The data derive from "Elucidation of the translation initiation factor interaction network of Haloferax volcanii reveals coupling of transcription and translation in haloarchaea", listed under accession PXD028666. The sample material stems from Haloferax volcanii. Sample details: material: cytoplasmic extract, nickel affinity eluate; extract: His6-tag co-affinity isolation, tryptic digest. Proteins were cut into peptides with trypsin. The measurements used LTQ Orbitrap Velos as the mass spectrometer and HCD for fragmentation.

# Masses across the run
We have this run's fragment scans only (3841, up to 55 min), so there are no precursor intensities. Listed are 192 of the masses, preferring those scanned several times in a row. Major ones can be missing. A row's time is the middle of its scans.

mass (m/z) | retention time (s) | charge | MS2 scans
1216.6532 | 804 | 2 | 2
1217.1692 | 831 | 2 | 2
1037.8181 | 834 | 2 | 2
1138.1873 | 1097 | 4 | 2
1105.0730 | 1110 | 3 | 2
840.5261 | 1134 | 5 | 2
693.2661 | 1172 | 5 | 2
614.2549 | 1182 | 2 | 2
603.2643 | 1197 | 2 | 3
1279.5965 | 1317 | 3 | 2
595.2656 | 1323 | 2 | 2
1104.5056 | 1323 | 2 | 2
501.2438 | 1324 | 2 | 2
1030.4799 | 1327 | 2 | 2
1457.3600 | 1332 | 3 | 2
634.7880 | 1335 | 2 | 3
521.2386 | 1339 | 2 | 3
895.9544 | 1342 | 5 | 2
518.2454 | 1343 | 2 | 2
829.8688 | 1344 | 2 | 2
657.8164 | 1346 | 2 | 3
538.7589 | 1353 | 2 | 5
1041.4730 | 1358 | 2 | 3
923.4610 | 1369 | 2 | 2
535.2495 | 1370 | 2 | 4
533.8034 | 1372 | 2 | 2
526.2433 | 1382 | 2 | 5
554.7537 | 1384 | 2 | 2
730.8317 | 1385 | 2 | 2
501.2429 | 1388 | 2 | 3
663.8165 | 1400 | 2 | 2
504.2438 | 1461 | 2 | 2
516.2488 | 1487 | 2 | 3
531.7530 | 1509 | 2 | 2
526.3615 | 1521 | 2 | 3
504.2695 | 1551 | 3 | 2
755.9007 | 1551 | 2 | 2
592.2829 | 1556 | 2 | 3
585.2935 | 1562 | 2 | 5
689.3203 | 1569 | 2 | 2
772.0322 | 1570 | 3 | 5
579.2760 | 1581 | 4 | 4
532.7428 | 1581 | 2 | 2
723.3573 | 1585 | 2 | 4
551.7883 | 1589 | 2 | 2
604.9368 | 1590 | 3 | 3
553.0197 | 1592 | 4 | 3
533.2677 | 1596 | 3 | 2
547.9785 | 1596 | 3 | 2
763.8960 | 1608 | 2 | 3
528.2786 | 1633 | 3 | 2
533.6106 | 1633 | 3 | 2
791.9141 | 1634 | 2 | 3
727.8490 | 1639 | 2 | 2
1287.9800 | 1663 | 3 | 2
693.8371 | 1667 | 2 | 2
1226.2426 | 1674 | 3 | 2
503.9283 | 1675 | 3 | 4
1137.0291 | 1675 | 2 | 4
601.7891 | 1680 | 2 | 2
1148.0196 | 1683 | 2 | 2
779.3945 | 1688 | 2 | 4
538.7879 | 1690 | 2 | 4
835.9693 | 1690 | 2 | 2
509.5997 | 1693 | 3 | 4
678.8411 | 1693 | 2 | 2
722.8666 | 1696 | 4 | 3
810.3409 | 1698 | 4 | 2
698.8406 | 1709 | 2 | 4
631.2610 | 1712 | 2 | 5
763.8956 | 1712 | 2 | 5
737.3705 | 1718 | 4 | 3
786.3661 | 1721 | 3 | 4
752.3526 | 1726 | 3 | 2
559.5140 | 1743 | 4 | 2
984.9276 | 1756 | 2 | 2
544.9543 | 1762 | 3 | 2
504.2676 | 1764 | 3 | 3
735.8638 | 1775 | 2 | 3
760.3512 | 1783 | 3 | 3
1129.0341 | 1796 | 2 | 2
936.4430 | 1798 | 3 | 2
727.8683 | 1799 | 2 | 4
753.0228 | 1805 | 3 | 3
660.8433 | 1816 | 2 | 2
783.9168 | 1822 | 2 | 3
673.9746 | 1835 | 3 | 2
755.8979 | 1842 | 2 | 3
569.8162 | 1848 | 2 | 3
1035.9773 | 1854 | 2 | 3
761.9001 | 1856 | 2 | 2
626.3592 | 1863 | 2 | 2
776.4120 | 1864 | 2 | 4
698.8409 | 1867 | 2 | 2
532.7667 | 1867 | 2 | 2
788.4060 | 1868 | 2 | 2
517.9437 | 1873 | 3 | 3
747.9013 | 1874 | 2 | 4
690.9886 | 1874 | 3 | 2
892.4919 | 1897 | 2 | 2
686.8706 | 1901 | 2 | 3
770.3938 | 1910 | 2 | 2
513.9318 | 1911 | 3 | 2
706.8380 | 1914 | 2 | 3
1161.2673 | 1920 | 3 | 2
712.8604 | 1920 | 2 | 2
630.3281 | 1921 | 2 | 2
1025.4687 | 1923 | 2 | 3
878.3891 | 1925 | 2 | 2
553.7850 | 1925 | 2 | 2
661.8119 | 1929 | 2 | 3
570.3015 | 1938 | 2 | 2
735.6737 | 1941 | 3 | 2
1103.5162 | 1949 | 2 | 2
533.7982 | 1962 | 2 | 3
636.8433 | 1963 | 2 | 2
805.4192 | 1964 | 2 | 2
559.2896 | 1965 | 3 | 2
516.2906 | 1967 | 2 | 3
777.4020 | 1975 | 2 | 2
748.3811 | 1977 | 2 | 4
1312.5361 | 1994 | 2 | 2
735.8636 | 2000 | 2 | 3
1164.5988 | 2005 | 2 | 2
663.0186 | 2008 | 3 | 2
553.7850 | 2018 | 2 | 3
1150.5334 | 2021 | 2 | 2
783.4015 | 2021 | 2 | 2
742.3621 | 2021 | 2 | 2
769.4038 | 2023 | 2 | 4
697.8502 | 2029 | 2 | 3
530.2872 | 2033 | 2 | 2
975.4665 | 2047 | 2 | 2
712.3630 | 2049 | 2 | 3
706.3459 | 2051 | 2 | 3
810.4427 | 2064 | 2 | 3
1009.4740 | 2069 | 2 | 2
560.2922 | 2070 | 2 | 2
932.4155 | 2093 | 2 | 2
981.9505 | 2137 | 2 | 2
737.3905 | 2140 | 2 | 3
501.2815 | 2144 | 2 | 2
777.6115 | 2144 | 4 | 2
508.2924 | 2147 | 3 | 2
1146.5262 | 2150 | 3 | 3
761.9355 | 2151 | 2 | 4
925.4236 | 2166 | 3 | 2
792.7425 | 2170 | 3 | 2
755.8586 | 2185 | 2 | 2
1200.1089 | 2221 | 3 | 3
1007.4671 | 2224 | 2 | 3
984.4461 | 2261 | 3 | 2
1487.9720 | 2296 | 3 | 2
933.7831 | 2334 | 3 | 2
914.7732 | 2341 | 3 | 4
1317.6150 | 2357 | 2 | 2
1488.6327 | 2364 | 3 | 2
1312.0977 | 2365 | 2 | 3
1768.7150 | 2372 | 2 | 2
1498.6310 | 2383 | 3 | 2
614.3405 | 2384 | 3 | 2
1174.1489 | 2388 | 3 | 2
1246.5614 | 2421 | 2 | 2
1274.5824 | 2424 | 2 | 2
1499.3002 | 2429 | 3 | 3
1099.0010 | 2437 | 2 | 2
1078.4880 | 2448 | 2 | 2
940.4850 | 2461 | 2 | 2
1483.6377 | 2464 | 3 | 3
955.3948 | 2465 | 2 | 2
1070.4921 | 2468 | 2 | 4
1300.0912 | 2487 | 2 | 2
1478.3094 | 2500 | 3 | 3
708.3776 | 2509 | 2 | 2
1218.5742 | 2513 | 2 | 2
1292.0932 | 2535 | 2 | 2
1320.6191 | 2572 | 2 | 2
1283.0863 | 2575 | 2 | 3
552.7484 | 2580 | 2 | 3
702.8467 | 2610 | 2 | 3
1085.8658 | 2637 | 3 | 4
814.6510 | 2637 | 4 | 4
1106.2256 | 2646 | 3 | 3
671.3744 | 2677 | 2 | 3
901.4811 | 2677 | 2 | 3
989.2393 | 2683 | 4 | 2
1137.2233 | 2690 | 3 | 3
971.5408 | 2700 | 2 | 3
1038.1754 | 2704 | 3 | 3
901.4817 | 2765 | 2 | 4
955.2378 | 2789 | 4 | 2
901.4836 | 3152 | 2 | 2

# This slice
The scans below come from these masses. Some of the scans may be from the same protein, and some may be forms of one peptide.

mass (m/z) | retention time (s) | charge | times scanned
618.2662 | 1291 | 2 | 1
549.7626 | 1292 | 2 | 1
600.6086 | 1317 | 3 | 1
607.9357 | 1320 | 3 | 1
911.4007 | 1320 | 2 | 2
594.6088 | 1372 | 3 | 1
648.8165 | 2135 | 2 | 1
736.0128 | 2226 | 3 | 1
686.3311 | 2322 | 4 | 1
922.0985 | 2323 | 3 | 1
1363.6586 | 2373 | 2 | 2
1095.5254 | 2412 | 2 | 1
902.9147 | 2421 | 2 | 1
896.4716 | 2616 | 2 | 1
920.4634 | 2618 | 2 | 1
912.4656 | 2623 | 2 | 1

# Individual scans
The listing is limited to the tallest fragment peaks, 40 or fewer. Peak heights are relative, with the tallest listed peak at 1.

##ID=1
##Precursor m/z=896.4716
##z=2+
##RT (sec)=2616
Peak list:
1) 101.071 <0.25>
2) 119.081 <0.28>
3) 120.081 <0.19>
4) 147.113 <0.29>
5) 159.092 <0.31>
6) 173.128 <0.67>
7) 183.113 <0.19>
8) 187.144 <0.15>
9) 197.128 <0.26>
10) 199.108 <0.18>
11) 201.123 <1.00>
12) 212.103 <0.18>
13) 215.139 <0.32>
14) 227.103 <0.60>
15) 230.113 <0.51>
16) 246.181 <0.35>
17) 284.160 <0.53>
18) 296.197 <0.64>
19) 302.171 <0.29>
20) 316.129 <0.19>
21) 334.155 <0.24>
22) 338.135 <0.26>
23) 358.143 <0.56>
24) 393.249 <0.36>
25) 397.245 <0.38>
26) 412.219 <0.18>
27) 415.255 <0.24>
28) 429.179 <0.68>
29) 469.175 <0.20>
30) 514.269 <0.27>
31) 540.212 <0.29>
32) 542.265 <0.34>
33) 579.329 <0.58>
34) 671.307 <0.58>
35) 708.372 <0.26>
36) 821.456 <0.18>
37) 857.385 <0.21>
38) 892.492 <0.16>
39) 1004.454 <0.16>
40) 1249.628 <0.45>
Fragment annotation: {"y1+ +K": 147.113, "y2+ +V": 246.181, "y3+ +F": 393.249, "y4+ +W": 579.329, "y5+ +E": 708.372, "y6+ +L": 821.456, "y7+ +A": 892.492, "y10+ +PEM": 1249.628, "b2+ +LS": 201.123, "b4+ +LT": 415.255, "b2-H2O+": 183.113, "b3-H2O+": 296.197, "b4-H2O+": 397.245, "a2+": 173.128, "int LT-CO": 187.144, "int LT-H2O": 197.128, "int PE-CO": 199.108, "int TQ-H2O": 212.103, "int LT": 215.139, "int PE": 227.103, "int TQ": 230.113, "int SLT-H2O": 284.160, "int SLT": 302.171, "int EW": 316.129, "int WF": 334.155, "int PEM": 358.143, "int PEMA": 429.179, "int PEMAL": 542.265, "int PEMALE": 671.307, "immonium Q": 101.071, "immonium F": 120.081, "immonium W": 159.092}
Sequence: LSLTQPEMALEWFVK - 99%
Protein: ATP-binding protein (JK351_12610, A0A8T5CEP5)

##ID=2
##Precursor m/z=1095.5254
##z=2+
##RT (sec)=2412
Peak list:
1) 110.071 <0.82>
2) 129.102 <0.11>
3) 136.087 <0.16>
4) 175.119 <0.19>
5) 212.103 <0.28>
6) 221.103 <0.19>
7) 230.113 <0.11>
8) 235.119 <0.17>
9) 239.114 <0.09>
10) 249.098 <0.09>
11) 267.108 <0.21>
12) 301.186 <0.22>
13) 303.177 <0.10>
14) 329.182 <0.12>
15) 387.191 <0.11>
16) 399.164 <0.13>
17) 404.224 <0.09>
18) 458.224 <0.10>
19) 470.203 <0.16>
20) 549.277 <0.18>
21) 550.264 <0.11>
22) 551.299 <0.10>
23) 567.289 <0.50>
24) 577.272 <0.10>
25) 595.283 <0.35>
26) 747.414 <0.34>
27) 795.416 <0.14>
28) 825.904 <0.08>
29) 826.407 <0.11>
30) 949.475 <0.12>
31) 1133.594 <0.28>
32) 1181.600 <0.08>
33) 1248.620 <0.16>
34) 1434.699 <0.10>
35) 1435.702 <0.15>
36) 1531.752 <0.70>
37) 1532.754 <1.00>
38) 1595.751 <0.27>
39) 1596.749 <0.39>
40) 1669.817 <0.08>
Fragment annotation: {"y1+ +R": 175.119, "y2+ +Q": 303.177, "y3+ +T": 404.224, "y4+ +F": 551.299, "y6+ +LM": 795.416, "y10+": 1181.600, "y13+ +PW(+15.99)D": 1595.751, "b3+ +ATG": 230.113, "b4+ +V": 329.182, "b5+ +E": 458.224, "b6+ +H": 595.283, "b3-H2O+": 212.103, "b6-H2O+": 577.272, "a4+": 301.186, "a6+": 567.289, "immonium H": 110.071, "y13+ iso1": 1596.749}
Sequence: ATGVEHPW(+15.99)DAISDLMFTQR - 80%; else ATGVEHP(+15.99)WDAISDLMFTQR - 5%
Protein: ATP-binding protein (JK351_12610, A0A8T5CEP5)

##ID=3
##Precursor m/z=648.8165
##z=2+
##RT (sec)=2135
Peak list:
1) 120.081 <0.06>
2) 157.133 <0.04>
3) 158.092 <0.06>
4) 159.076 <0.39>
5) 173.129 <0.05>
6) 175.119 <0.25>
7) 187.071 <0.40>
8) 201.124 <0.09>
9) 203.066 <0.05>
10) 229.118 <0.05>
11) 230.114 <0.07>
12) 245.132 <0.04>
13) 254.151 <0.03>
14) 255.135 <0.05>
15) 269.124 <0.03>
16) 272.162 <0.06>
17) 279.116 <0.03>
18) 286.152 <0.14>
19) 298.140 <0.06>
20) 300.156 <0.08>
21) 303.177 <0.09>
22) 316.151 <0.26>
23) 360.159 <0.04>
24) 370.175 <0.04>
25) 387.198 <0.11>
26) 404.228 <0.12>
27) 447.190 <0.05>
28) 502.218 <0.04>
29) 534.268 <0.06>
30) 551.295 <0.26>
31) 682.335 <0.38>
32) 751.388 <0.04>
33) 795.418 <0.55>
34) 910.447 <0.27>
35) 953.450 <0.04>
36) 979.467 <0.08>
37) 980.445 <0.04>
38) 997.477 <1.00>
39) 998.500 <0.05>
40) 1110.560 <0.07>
Fragment annotation: {"y1+ +R": 175.119, "y2+ +Q": 303.177, "y3+ +T": 404.228, "y4+ +F": 551.295, "y5+ +M": 682.335, "y6+ +L": 795.418, "y7+ +D": 910.447, "y8+ +S": 997.477, "y9+ +I": 1110.560, "b2+ +DA": 187.071, "b3+ +I": 300.156, "b5+ +SD": 502.218, "y1-NH3+": 158.092, "y2-NH3+": 286.152, "y3-NH3+": 387.198, "y4-NH3+": 534.268, "y8-H2O+": 979.467, "y8-NH3+": 980.445, "a2+": 159.076, "a3+": 272.162, "int IS-CO": 173.129, "int IS": 201.124, "int SD": 203.066, "int DL": 229.118, "int TQ": 230.114, "int LM": 245.132, "int MF": 279.116, "int ISD-H2O": 298.140, "int ISD": 316.151, "int DLM": 360.159, "int SDLM": 447.190, "immonium F": 120.081}
Sequence: DAISDLMFTQR - 99%
Protein: ATP-binding protein (JK351_12610, A0A8T5CEP5)

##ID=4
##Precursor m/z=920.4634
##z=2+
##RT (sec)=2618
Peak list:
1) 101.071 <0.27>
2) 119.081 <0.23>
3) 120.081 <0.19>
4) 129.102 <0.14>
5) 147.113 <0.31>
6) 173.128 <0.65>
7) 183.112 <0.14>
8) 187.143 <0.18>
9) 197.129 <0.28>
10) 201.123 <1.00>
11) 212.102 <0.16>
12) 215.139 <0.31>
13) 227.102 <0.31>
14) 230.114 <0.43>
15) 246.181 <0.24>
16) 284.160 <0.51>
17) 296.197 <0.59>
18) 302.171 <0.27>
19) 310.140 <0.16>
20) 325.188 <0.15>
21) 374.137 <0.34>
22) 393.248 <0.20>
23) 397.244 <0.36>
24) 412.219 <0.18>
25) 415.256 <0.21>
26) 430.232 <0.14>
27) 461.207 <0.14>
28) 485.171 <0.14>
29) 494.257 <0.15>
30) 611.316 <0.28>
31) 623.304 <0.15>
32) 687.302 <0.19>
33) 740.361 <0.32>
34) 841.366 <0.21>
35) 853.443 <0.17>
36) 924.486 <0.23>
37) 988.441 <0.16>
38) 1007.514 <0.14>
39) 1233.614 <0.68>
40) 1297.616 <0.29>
Against scan 1, the neutral mass is about 47.98 Da heavier. The peaks in common include that scan's b2+, b4+, y1+, y2+ and y3+. Moved by the same mass: scan 1's y10+ to 1297.616.
Fragment annotation: {"y1+ +K": 147.113, "y2+ +V": 246.181, "y3+ +F": 393.248, "y4+ +W(+31.99)": 611.316, "y5+ +E": 740.361, "y6+ +L": 853.443, "y7+ +A": 924.486, "y10+ +PEM(+15.99)": 1297.616, "b2+ +LS": 201.123, "b4+ +LT": 415.256, "y1-H2O+": 129.102, "y8-CH4SO+": 1007.514, "y10-CH4SO+": 1233.614, "b2-H2O+": 183.112, "b3-H2O+": 296.197, "b4-H2O+": 397.244, "a2+": 173.128, "int LT-CO": 187.143, "int LT-H2O": 197.129, "int TQ-H2O": 212.102, "int LT": 215.139, "int PE": 227.102, "int TQ": 230.114, "int SLT-H2O": 284.160, "int SLT": 302.171, "int PEM(+15.99)": 374.137, "int SLTQ": 430.232, "int LEW(+31.99)": 461.207, "int PEM(+15.99)ALE": 687.302, "immonium Q": 101.071, "immonium F": 120.081}
Sequence: LSLTQPEM(+15.99)ALEW(+31.99)FVK - 85%
Protein: ATP-binding protein (JK351_12610, A0A8T5CEP5)

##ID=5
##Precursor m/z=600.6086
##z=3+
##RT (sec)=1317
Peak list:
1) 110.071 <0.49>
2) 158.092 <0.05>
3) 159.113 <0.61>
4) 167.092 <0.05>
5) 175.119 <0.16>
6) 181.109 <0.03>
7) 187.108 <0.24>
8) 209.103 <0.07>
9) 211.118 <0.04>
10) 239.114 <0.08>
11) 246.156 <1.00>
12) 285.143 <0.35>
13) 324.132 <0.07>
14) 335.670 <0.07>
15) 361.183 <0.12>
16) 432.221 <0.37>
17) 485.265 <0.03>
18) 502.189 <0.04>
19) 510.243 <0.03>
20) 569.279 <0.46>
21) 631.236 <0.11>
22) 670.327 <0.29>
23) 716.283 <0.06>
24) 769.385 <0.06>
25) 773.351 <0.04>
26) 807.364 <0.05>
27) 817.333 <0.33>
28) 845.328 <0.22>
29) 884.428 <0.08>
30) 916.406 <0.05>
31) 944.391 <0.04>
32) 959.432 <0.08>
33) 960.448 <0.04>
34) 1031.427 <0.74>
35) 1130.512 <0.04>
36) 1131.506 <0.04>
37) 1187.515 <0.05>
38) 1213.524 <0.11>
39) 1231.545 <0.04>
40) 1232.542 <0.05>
Fragment annotation: {"y1+ +R": 175.119, "y2+ +A": 246.156, "y3+ +D": 361.183, "y4+ +A": 432.221, "y5+ +H": 569.279, "y5++": 285.143, "y6+ +T": 670.327, "y6++": 335.670, "y8+ +DV": 884.428, "y14++": 807.364, "b2+ +SV": 187.108, "b7+": 817.333, "b8+ +V": 916.406, "b9+ +D": 1031.427, "b11+ +VT": 1231.545, "y1-NH3+": 158.092, "a2+": 159.113, "int HA-CO": 181.109, "int HA": 209.103, "int TH-CO": 211.118, "int TH": 239.114, "int HAD": 324.132, "int DRDD": 502.189, "immonium H": 110.071, "b11+ iso1": 1232.542}
Sequence: SVEDRDDVDVTHADAR - 99%
Protein: ATP-binding protein (JK351_12610, A0A8T5CEP5)

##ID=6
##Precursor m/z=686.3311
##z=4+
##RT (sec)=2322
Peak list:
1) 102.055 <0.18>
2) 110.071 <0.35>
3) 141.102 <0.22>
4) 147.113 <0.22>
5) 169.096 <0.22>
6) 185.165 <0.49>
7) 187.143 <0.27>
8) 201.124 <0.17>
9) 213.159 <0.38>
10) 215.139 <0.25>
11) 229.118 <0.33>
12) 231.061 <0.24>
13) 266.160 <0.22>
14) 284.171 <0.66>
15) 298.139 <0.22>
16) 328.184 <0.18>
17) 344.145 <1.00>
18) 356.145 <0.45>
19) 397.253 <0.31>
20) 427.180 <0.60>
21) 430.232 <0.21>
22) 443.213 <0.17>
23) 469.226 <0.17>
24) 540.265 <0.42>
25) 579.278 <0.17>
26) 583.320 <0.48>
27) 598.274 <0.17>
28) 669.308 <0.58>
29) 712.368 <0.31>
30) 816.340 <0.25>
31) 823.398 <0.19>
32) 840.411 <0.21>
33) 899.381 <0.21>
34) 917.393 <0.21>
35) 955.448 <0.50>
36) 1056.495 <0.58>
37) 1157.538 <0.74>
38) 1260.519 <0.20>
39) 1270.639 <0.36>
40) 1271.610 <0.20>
Fragment annotation: {"y1+ +K": 147.113, "y2+ +H": 284.171, "y3+ +I": 397.253, "y5+ +GE": 583.320, "y6+ +E": 712.368, "y7+ +Q": 840.411, "y8+ +D": 955.448, "y9+ +T": 1056.495, "y10+ +T": 1157.538, "y10++": 579.278, "y11+ +L": 1270.639, "b2+ +AP": 169.096, "b3+ +E": 298.139, "b4+ +E": 427.180, "b5+ +I": 540.265, "b6+ +E": 669.308, "b7+ +M(+15.99)": 816.340, "b8+ +T": 917.393, "b11+ +LDD": 1260.519, "y2-H2O+": 266.160, "y7-NH3+": 823.398, "y8-H2O++": 469.226, "b8-H2O+": 899.381, "a2+": 141.102, "int LV-CO": 185.165, "int TL-CO": 187.143, "int LD-CO": 201.124, "int LV": 213.159, "int TL": 215.139, "int LD": 229.118, "int DD": 231.061, "int DLV": 328.184, "int LDD": 344.145, "int PEE": 356.145, "int DDLV": 443.213, "int PEEIE": 598.274, "immonium E": 102.055, "immonium H": 110.071}
Sequence: APEEIEM(+15.99)TLDDLVLTTDQEGEIHK - 95%
Protein: ATP-binding protein (JK351_12610, A0A8T5CEP5)

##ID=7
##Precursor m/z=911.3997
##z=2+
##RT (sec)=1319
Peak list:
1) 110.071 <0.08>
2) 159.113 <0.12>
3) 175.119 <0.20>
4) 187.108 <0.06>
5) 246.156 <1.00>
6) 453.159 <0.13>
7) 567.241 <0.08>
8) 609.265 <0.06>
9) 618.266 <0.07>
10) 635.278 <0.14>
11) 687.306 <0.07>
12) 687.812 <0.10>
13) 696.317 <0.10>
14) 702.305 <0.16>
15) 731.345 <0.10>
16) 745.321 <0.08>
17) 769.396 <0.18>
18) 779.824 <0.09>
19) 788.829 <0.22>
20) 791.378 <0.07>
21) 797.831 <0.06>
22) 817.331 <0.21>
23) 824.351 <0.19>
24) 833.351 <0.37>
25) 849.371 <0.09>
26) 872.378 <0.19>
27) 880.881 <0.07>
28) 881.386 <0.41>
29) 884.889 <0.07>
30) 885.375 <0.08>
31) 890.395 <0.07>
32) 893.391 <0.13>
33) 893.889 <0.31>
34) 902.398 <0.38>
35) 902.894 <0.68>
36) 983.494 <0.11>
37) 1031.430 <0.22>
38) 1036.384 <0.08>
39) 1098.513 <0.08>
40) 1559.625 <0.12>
Relative to scan 5, the neutral mass is about 21.98 Da heavier. Recurring here: scan 5's b2+, y1+ and y2+.
Fragment annotation: {"y1+ +R": 175.119, "y2+ +A": 246.156, "y7+": 769.396, "y9+ +VD": 983.494, "y10+ +D": 1098.513, "b2+ +SV": 187.108, "b4+ +E(+21.98)D": 453.159, "b5+ +R": 609.265, "b14++": 788.829, "b15++ +A": 824.351, "b9-NH3+": 1036.384, "b11-H2O++": 618.266, "b14-NH3+": 1559.625, "b14-H2O++": 779.824, "a2+": 159.113, "p-H2O++": 902.398, "p-NH3++": 902.894, "immonium H": 110.071}
Sequence: SVEDRDDVDVTHADAR plus a sodium ion in place of a proton (+21.982 Da), site not determined - 90%
Protein: ATP-binding protein (JK351_12610, A0A8T5CEP5)

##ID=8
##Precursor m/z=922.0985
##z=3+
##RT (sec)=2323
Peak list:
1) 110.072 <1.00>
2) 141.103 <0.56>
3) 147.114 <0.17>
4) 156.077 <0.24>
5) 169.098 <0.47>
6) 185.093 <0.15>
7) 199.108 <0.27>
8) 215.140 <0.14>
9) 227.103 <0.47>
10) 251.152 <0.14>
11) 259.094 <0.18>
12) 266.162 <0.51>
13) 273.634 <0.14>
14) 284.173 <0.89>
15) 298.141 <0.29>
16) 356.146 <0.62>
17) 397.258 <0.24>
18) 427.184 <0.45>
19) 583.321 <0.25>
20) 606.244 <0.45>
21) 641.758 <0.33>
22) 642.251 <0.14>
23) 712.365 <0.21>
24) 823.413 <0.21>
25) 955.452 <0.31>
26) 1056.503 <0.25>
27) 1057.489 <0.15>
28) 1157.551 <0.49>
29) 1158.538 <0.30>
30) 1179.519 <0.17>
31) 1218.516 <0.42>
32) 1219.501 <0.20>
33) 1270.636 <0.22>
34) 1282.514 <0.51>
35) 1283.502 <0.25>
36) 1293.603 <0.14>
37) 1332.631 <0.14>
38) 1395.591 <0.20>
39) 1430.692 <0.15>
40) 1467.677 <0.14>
Compared with scan 6, this peptide measures about 21.98 Da heavier. Recurring here: that scan's y2+, y3+, y5+, y6+, y8+, y9+, y10+ and y11+. Shifted by that mass: scan 6's b11+ to 1282.514.
Fragment annotation: {"y1+ +K": 147.114, "y2+ +H": 284.173, "y3+ +I": 397.258, "y5+ +GE": 583.321, "y6+ +E": 712.365, "y8+ +DQ": 955.452, "y9+ +T": 1056.503, "y10+ +T": 1157.551, "y11+ +L": 1270.636, "b2+ +AP": 169.098, "b3+ +E": 298.141, "b4+ +E": 427.184, "b11+": 1282.514, "b12+ +L": 1395.591, "y2-H2O+": 266.162, "b11-CH4SO+": 1218.516, "a2+": 141.103, "int PE-CO": 199.108, "int TL": 215.140, "int PE": 227.103, "int IH": 251.152, "int EE": 259.094, "int PEE": 356.146, "immonium H": 110.072}
Sequence: APEEIEM(+15.99)TLDDLVLTTDQEGEIHK plus a sodium ion in place of a proton (+21.982 Da), site not determined - 90%
Protein: ATP-binding protein (JK351_12610, A0A8T5CEP5)

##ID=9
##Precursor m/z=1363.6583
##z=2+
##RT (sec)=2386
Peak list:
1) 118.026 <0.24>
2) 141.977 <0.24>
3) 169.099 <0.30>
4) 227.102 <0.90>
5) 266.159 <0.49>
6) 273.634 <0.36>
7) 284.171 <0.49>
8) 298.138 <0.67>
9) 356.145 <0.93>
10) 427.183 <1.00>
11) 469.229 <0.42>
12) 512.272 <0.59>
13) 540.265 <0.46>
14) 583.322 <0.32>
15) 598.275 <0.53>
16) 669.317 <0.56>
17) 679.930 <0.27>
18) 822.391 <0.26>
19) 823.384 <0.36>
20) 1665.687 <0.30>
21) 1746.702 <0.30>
Relative to scan 6, this peptide measures about 15.99 Da lighter. Recurring here: that scan's b2+, b3+, b4+, b5+, b6+, y2+ and y5+.
Fragment annotation: {"y2+ +HK": 284.171, "y5+ +GEI": 583.322, "b2+ +AP": 169.099, "b3+ +E": 298.138, "b4+ +E": 427.183, "b5+ +I": 540.265, "b6+ +E": 669.317, "y2-H2O+": 266.159, "y7-NH3+": 823.384, "a5+": 512.272, "int PE": 227.102, "int PEE": 356.145, "int PEEI": 469.229, "int PEEIE": 598.275}
Sequence: APEEIEMTLDDLVLTTDQEGEIHK - 90%
Protein: ATP-binding protein (JK351_12610, A0A8T5CEP5)

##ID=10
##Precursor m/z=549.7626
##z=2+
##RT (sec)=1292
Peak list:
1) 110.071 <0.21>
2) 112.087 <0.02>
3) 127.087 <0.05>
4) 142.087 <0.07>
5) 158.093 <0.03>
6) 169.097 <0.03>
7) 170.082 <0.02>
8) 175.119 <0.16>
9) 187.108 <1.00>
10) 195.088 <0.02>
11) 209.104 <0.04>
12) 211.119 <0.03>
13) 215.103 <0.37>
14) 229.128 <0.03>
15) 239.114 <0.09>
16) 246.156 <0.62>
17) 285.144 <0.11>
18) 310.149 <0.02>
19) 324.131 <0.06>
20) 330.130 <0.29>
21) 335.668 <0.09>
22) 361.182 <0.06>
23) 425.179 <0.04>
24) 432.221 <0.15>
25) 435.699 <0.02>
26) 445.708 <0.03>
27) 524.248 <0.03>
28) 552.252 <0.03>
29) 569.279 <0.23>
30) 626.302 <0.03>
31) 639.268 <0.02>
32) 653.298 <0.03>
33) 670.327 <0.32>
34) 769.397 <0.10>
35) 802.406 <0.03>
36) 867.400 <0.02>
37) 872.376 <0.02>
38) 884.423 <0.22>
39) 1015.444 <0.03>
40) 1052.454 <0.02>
Relative to scan 5, this peptide measures about 701.29 Da lighter. The peaks in common include that scan's y2+, y3+, y4+, y5+, y5++, y6+, y6++ and y8+. Shifted by that mass: scan 5's b9+ to 330.130 (b3+ here).
Fragment annotation: {"y1+ +R": 175.119, "y2+ +A": 246.156, "y3+ +D": 361.182, "y4+ +A": 432.221, "y5+ +H": 569.279, "y5++": 285.144, "y6+ +T": 670.327, "y6++": 335.668, "y7+ +V": 769.397, "y8+ +D": 884.423, "b2+ +DV": 215.103, "b3+ +D": 330.130, "y1-NH3+": 158.093, "y2-NH3+": 229.128, "y5-NH3+": 552.252, "y6-NH3+": 653.298, "y8-NH3+": 867.400, "a2+": 187.108, "int HA": 209.104, "int TH-CO": 211.119, "int TH": 239.114, "int THA": 310.149, "int HAD": 324.131, "int THAD": 425.179, "immonium H": 110.071, "immonium R-NH3": 112.087}
Sequence: DVDVTHADAR - 99%
Protein: ATP-binding protein (JK351_12610, A0A8T5CEP5)

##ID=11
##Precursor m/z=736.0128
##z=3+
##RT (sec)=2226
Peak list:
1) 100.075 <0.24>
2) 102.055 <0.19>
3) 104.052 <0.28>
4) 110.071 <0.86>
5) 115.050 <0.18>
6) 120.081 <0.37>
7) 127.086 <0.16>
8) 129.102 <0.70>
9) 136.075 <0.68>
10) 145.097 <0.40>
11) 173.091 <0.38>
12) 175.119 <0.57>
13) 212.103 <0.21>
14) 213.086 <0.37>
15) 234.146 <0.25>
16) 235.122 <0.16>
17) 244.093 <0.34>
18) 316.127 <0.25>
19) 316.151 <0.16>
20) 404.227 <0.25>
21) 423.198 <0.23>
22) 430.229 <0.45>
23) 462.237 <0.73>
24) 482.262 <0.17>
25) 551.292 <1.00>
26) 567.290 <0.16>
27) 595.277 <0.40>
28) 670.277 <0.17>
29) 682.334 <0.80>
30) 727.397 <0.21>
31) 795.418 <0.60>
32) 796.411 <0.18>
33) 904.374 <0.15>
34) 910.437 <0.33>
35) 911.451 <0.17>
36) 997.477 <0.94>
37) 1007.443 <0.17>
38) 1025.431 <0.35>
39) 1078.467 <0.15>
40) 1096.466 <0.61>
Compared with scan 3, this peptide measures about 909.40 Da heavier. Recurring here: scan 3's y1+, y3+, y4+, y5+, y6+, y7+ and y8+. Shifted by that mass: scan 3's b2+ to 1096.466 (b10+ here).
Fragment annotation: {"y1+ +R": 175.119, "y3+ +TQ": 404.227, "y4+ +F": 551.292, "y5+ +M": 682.334, "y6+ +L": 795.418, "y7+ +D": 910.437, "y8+ +S": 997.477, "b2+ +AT": 173.091, "b6+": 595.277, "b9+ +PW(+31.99)D": 1025.431, "b10+ +A": 1096.466, "b3-H2O+": 212.103, "b10-H2O+": 1078.467, "b18-H2O++": 1007.443, "a2+": 145.097, "a6+": 567.290, "int PW(+31.99)": 316.127, "int ISD": 316.151, "int GVEH": 423.198, "immonium E": 102.055, "immonium M": 104.052, "immonium H": 110.071, "immonium F": 120.081}
Sequence: ATGVEHPW(+31.99)DAISDLMFTQR - 85%
Protein: ATP-binding protein (JK351_12610, A0A8T5CEP5)

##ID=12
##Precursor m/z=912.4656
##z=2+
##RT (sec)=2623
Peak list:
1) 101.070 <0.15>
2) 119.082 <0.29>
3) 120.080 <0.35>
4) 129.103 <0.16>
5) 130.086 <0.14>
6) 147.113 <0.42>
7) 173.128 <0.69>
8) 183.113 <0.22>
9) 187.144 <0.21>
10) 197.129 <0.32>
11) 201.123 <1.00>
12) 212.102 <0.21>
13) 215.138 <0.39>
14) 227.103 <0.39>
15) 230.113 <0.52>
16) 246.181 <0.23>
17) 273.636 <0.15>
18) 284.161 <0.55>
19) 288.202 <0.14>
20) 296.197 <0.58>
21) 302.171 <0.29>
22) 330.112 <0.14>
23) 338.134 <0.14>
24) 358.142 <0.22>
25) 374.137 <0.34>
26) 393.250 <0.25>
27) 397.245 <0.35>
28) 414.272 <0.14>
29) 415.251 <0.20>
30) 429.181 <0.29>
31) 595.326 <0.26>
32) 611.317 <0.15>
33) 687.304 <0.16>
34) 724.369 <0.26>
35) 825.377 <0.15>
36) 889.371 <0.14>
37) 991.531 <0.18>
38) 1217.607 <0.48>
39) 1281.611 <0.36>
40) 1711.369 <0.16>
Compared with scan 4, the neutral mass is about 16.00 Da lighter. The peaks in common include scan 4's b2+, b4+, y1+, y2+ and y3+. Moved by the same mass: scan 4's y4+ to 595.326, y5+ to 724.369, y10+ to 1281.611.
Fragment annotation: {"y1+ +K": 147.113, "y2+ +V": 246.181, "y3+ +F": 393.250, "y4+ +W(+15.99)": 595.326, "y5+ +E": 724.369, "y10+": 1281.611, "b2+ +LS": 201.123, "b4+ +LT": 415.251, "y1-H2O+": 129.103, "y1-NH3+": 130.086, "b2-H2O+": 183.113, "b3-H2O+": 296.197, "b4-H2O+": 397.245, "a2+": 173.128, "int LT-CO": 187.144, "int LT-H2O": 197.129, "int TQ-H2O": 212.102, "int LT": 215.138, "int PE": 227.103, "int TQ": 230.113, "int SLT-H2O": 284.161, "int SLT": 302.171, "int PEM(+15.99)": 374.137, "int PEM(+15.99)ALE": 687.304, "immonium Q": 101.070, "immonium F": 120.080}
Sequence: LSLTQPEM(+15.99)ALEW(+15.99)FVK - 85%
Protein: ATP-binding protein (JK351_12610, A0A8T5CEP5)

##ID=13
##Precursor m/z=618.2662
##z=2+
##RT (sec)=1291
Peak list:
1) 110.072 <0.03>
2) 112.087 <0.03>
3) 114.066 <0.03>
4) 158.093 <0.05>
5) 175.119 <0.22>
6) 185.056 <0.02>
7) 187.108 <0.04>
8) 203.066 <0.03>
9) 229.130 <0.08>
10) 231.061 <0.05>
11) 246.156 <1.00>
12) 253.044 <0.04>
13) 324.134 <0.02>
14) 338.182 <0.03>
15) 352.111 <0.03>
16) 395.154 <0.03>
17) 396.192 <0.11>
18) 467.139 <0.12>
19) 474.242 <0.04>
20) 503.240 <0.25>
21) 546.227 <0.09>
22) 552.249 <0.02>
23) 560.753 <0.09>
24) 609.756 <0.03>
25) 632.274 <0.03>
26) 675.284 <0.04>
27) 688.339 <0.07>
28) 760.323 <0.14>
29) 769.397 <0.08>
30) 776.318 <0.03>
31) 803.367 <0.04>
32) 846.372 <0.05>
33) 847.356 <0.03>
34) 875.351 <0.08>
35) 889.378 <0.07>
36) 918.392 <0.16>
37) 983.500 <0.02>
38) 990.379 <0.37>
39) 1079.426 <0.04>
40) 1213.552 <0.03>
Compared with scan 7, the neutral mass is about 586.27 Da lighter. The peaks in common include that scan's y1+, y2+, y7+ and y9+.
Fragment annotation: {"y1+ +R": 175.119, "y2+ +A": 246.156, "y7+": 769.397, "y9+ +VD": 983.500, "b2+ +D(+21.98)D": 253.044, "b3+ +V": 352.111, "b4+ +D": 467.139, "b8+": 875.351, "b9+ +D": 990.379, "y1-NH3+": 158.093, "y2-NH3+": 229.130, "y5-NH3+": 552.249, "a8+": 847.356, "p-NH3++": 609.756, "int VTH": 338.182, "immonium H": 110.072, "immonium R-NH3": 112.087}
Sequence: DDVDVTHADAR, carrying a sodium ion in place of a proton (+21.982 Da) at an undetermined site - 90%
Protein: ATP-binding protein (JK351_12610, A0A8T5CEP5)

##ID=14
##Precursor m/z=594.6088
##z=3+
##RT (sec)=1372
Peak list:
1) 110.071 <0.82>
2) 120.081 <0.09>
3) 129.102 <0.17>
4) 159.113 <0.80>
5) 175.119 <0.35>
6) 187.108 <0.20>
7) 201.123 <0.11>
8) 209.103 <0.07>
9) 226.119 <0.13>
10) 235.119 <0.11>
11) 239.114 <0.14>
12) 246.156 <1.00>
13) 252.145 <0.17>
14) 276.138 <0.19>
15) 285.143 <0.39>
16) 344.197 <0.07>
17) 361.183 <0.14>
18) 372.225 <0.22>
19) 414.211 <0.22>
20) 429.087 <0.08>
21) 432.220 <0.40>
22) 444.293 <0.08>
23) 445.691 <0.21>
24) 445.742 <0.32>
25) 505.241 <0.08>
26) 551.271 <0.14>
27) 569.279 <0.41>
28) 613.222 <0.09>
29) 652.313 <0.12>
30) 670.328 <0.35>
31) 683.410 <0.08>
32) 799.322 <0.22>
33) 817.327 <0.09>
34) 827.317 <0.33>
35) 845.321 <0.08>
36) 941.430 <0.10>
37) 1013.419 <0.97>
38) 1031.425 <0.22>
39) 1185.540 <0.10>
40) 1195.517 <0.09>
Fragment annotation: no assignments
Sequence: not identified

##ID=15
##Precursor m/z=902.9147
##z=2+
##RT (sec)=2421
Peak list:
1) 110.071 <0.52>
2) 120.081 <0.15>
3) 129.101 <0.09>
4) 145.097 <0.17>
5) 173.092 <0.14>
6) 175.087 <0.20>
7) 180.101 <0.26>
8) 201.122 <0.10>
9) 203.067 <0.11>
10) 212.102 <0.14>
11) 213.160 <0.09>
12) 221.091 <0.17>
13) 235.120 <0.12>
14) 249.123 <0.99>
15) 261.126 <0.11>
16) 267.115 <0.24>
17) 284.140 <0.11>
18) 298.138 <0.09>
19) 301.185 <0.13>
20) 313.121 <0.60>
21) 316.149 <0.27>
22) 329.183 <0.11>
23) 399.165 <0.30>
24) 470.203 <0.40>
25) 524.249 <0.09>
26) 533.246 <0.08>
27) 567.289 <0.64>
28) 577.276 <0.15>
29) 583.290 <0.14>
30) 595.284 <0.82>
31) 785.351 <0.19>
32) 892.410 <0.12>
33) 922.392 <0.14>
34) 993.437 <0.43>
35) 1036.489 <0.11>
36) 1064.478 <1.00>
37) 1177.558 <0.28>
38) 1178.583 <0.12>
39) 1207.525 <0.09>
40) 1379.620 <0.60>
Fragment annotation: {"y2+ +M(+15.99)F": 313.121, "b2+ +AT": 173.092, "b4+ +GV": 329.183, "b6+ +EH": 595.284, "b9+ +PWD": 993.437, "b10+ +A": 1064.478, "b11+ +I": 1177.558, "b13+ +SD": 1379.620, "y2-CH4SO+": 249.123, "b3-H2O+": 212.102, "b6-H2O+": 577.276, "a2+": 145.097, "a4+": 301.185, "a6+": 567.289, "a10+": 1036.489, "int IS": 201.122, "int SD": 203.067, "int HP": 235.120, "int LM(+15.99)": 261.126, "int PW": 284.140, "int ISD-H2O": 298.138, "int ISD": 316.149, "int PWD": 399.165, "int PWDA": 470.203, "int PWDAI": 583.290, "immonium H": 110.071, "immonium F": 120.081}
Sequence: ATGVEHPWDAISDLM(+15.99)F - 99%
Protein: ATP-binding protein (JK351_12610, A0A8T5CEP5)

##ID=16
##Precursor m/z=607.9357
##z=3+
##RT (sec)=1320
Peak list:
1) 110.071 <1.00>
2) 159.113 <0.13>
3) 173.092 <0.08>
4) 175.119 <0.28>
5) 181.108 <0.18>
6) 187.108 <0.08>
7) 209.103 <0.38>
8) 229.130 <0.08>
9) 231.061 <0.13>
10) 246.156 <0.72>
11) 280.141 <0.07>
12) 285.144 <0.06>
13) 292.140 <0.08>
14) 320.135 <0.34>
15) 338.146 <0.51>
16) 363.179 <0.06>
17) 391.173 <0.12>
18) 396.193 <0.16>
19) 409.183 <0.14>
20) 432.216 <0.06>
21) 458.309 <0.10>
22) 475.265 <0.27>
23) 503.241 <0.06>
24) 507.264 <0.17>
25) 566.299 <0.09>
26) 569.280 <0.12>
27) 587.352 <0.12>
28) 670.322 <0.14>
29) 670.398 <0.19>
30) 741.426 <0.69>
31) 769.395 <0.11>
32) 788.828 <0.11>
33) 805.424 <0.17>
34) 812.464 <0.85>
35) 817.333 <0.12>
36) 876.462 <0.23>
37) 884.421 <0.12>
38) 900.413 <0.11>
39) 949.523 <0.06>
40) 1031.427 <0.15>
Same neutral mass and time as scan 7, whose b2+, b14++, y2+ and y7+ are here too. So it is probably the same peptide, although on its own this scan gives no match.
Fragment annotation: no assignments
Sequence: unassigned

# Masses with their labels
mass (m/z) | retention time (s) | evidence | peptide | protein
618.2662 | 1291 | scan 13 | DDVDVTHADAR with a sodium ion in place of a proton (+21.982 Da) (unlocalised) | ATP-binding protein (A0A8T5CEP5)
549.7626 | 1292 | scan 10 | DVDVTHADAR | ATP-binding protein (A0A8T5CEP5)
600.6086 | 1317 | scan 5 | SVEDRDDVDVTHADAR | ATP-binding protein (A0A8T5CEP5)
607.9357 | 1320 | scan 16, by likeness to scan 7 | SVEDRDDVDVTHADAR + a sodium ion in place of a proton (+21.982 Da) (site open) | ATP-binding protein (A0A8T5CEP5)
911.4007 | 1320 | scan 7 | SVEDRDDVDVTHADAR + a sodium ion in place of a proton (+21.982 Da) (site open) | ATP-binding protein (A0A8T5CEP5)
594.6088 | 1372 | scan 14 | unlabelled | -
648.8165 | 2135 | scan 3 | DAISDLMFTQR | ATP-binding protein (A0A8T5CEP5)
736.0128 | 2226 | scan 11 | ATGVEHPW(+31.99)DAISDLMFTQR | ATP-binding protein (A0A8T5CEP5)
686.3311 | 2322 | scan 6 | APEEIEM(+15.99)TLDDLVLTTDQEGEIHK | ATP-binding protein (A0A8T5CEP5)
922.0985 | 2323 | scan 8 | APEEIEM(+15.99)TLDDLVLTTDQEGEIHK plus a sodium ion in place of a proton (+21.982 Da), site not determined | ATP-binding protein (A0A8T5CEP5)
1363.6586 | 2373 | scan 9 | APEEIEMTLDDLVLTTDQEGEIHK | ATP-binding protein (A0A8T5CEP5)
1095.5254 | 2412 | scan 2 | ATGVEHPW(+15.99)DAISDLMFTQR (site uncertain) | ATP-binding protein (A0A8T5CEP5)
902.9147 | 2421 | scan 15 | ATGVEHPWDAISDLM(+15.99)F | ATP-binding protein (A0A8T5CEP5)
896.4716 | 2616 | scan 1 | LSLTQPEMALEWFVK | ATP-binding protein (A0A8T5CEP5)
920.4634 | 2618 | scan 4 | LSLTQPEM(+15.99)ALEW(+31.99)FVK | ATP-binding protein (A0A8T5CEP5)
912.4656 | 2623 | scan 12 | LSLTQPEM(+15.99)ALEW(+15.99)FVK | ATP-binding protein (A0A8T5CEP5)

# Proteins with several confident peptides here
- Scans 1, 2, 3, 4, 5, 6, 7, 8, 9, 10, 11, 12, 13 and 15: 8 peptides of ATP-binding protein (JK351_12610, A0A8T5CEP5). These scans cover residues 69-87, 94-108, 124-139 and 176-199 of its 474 residues.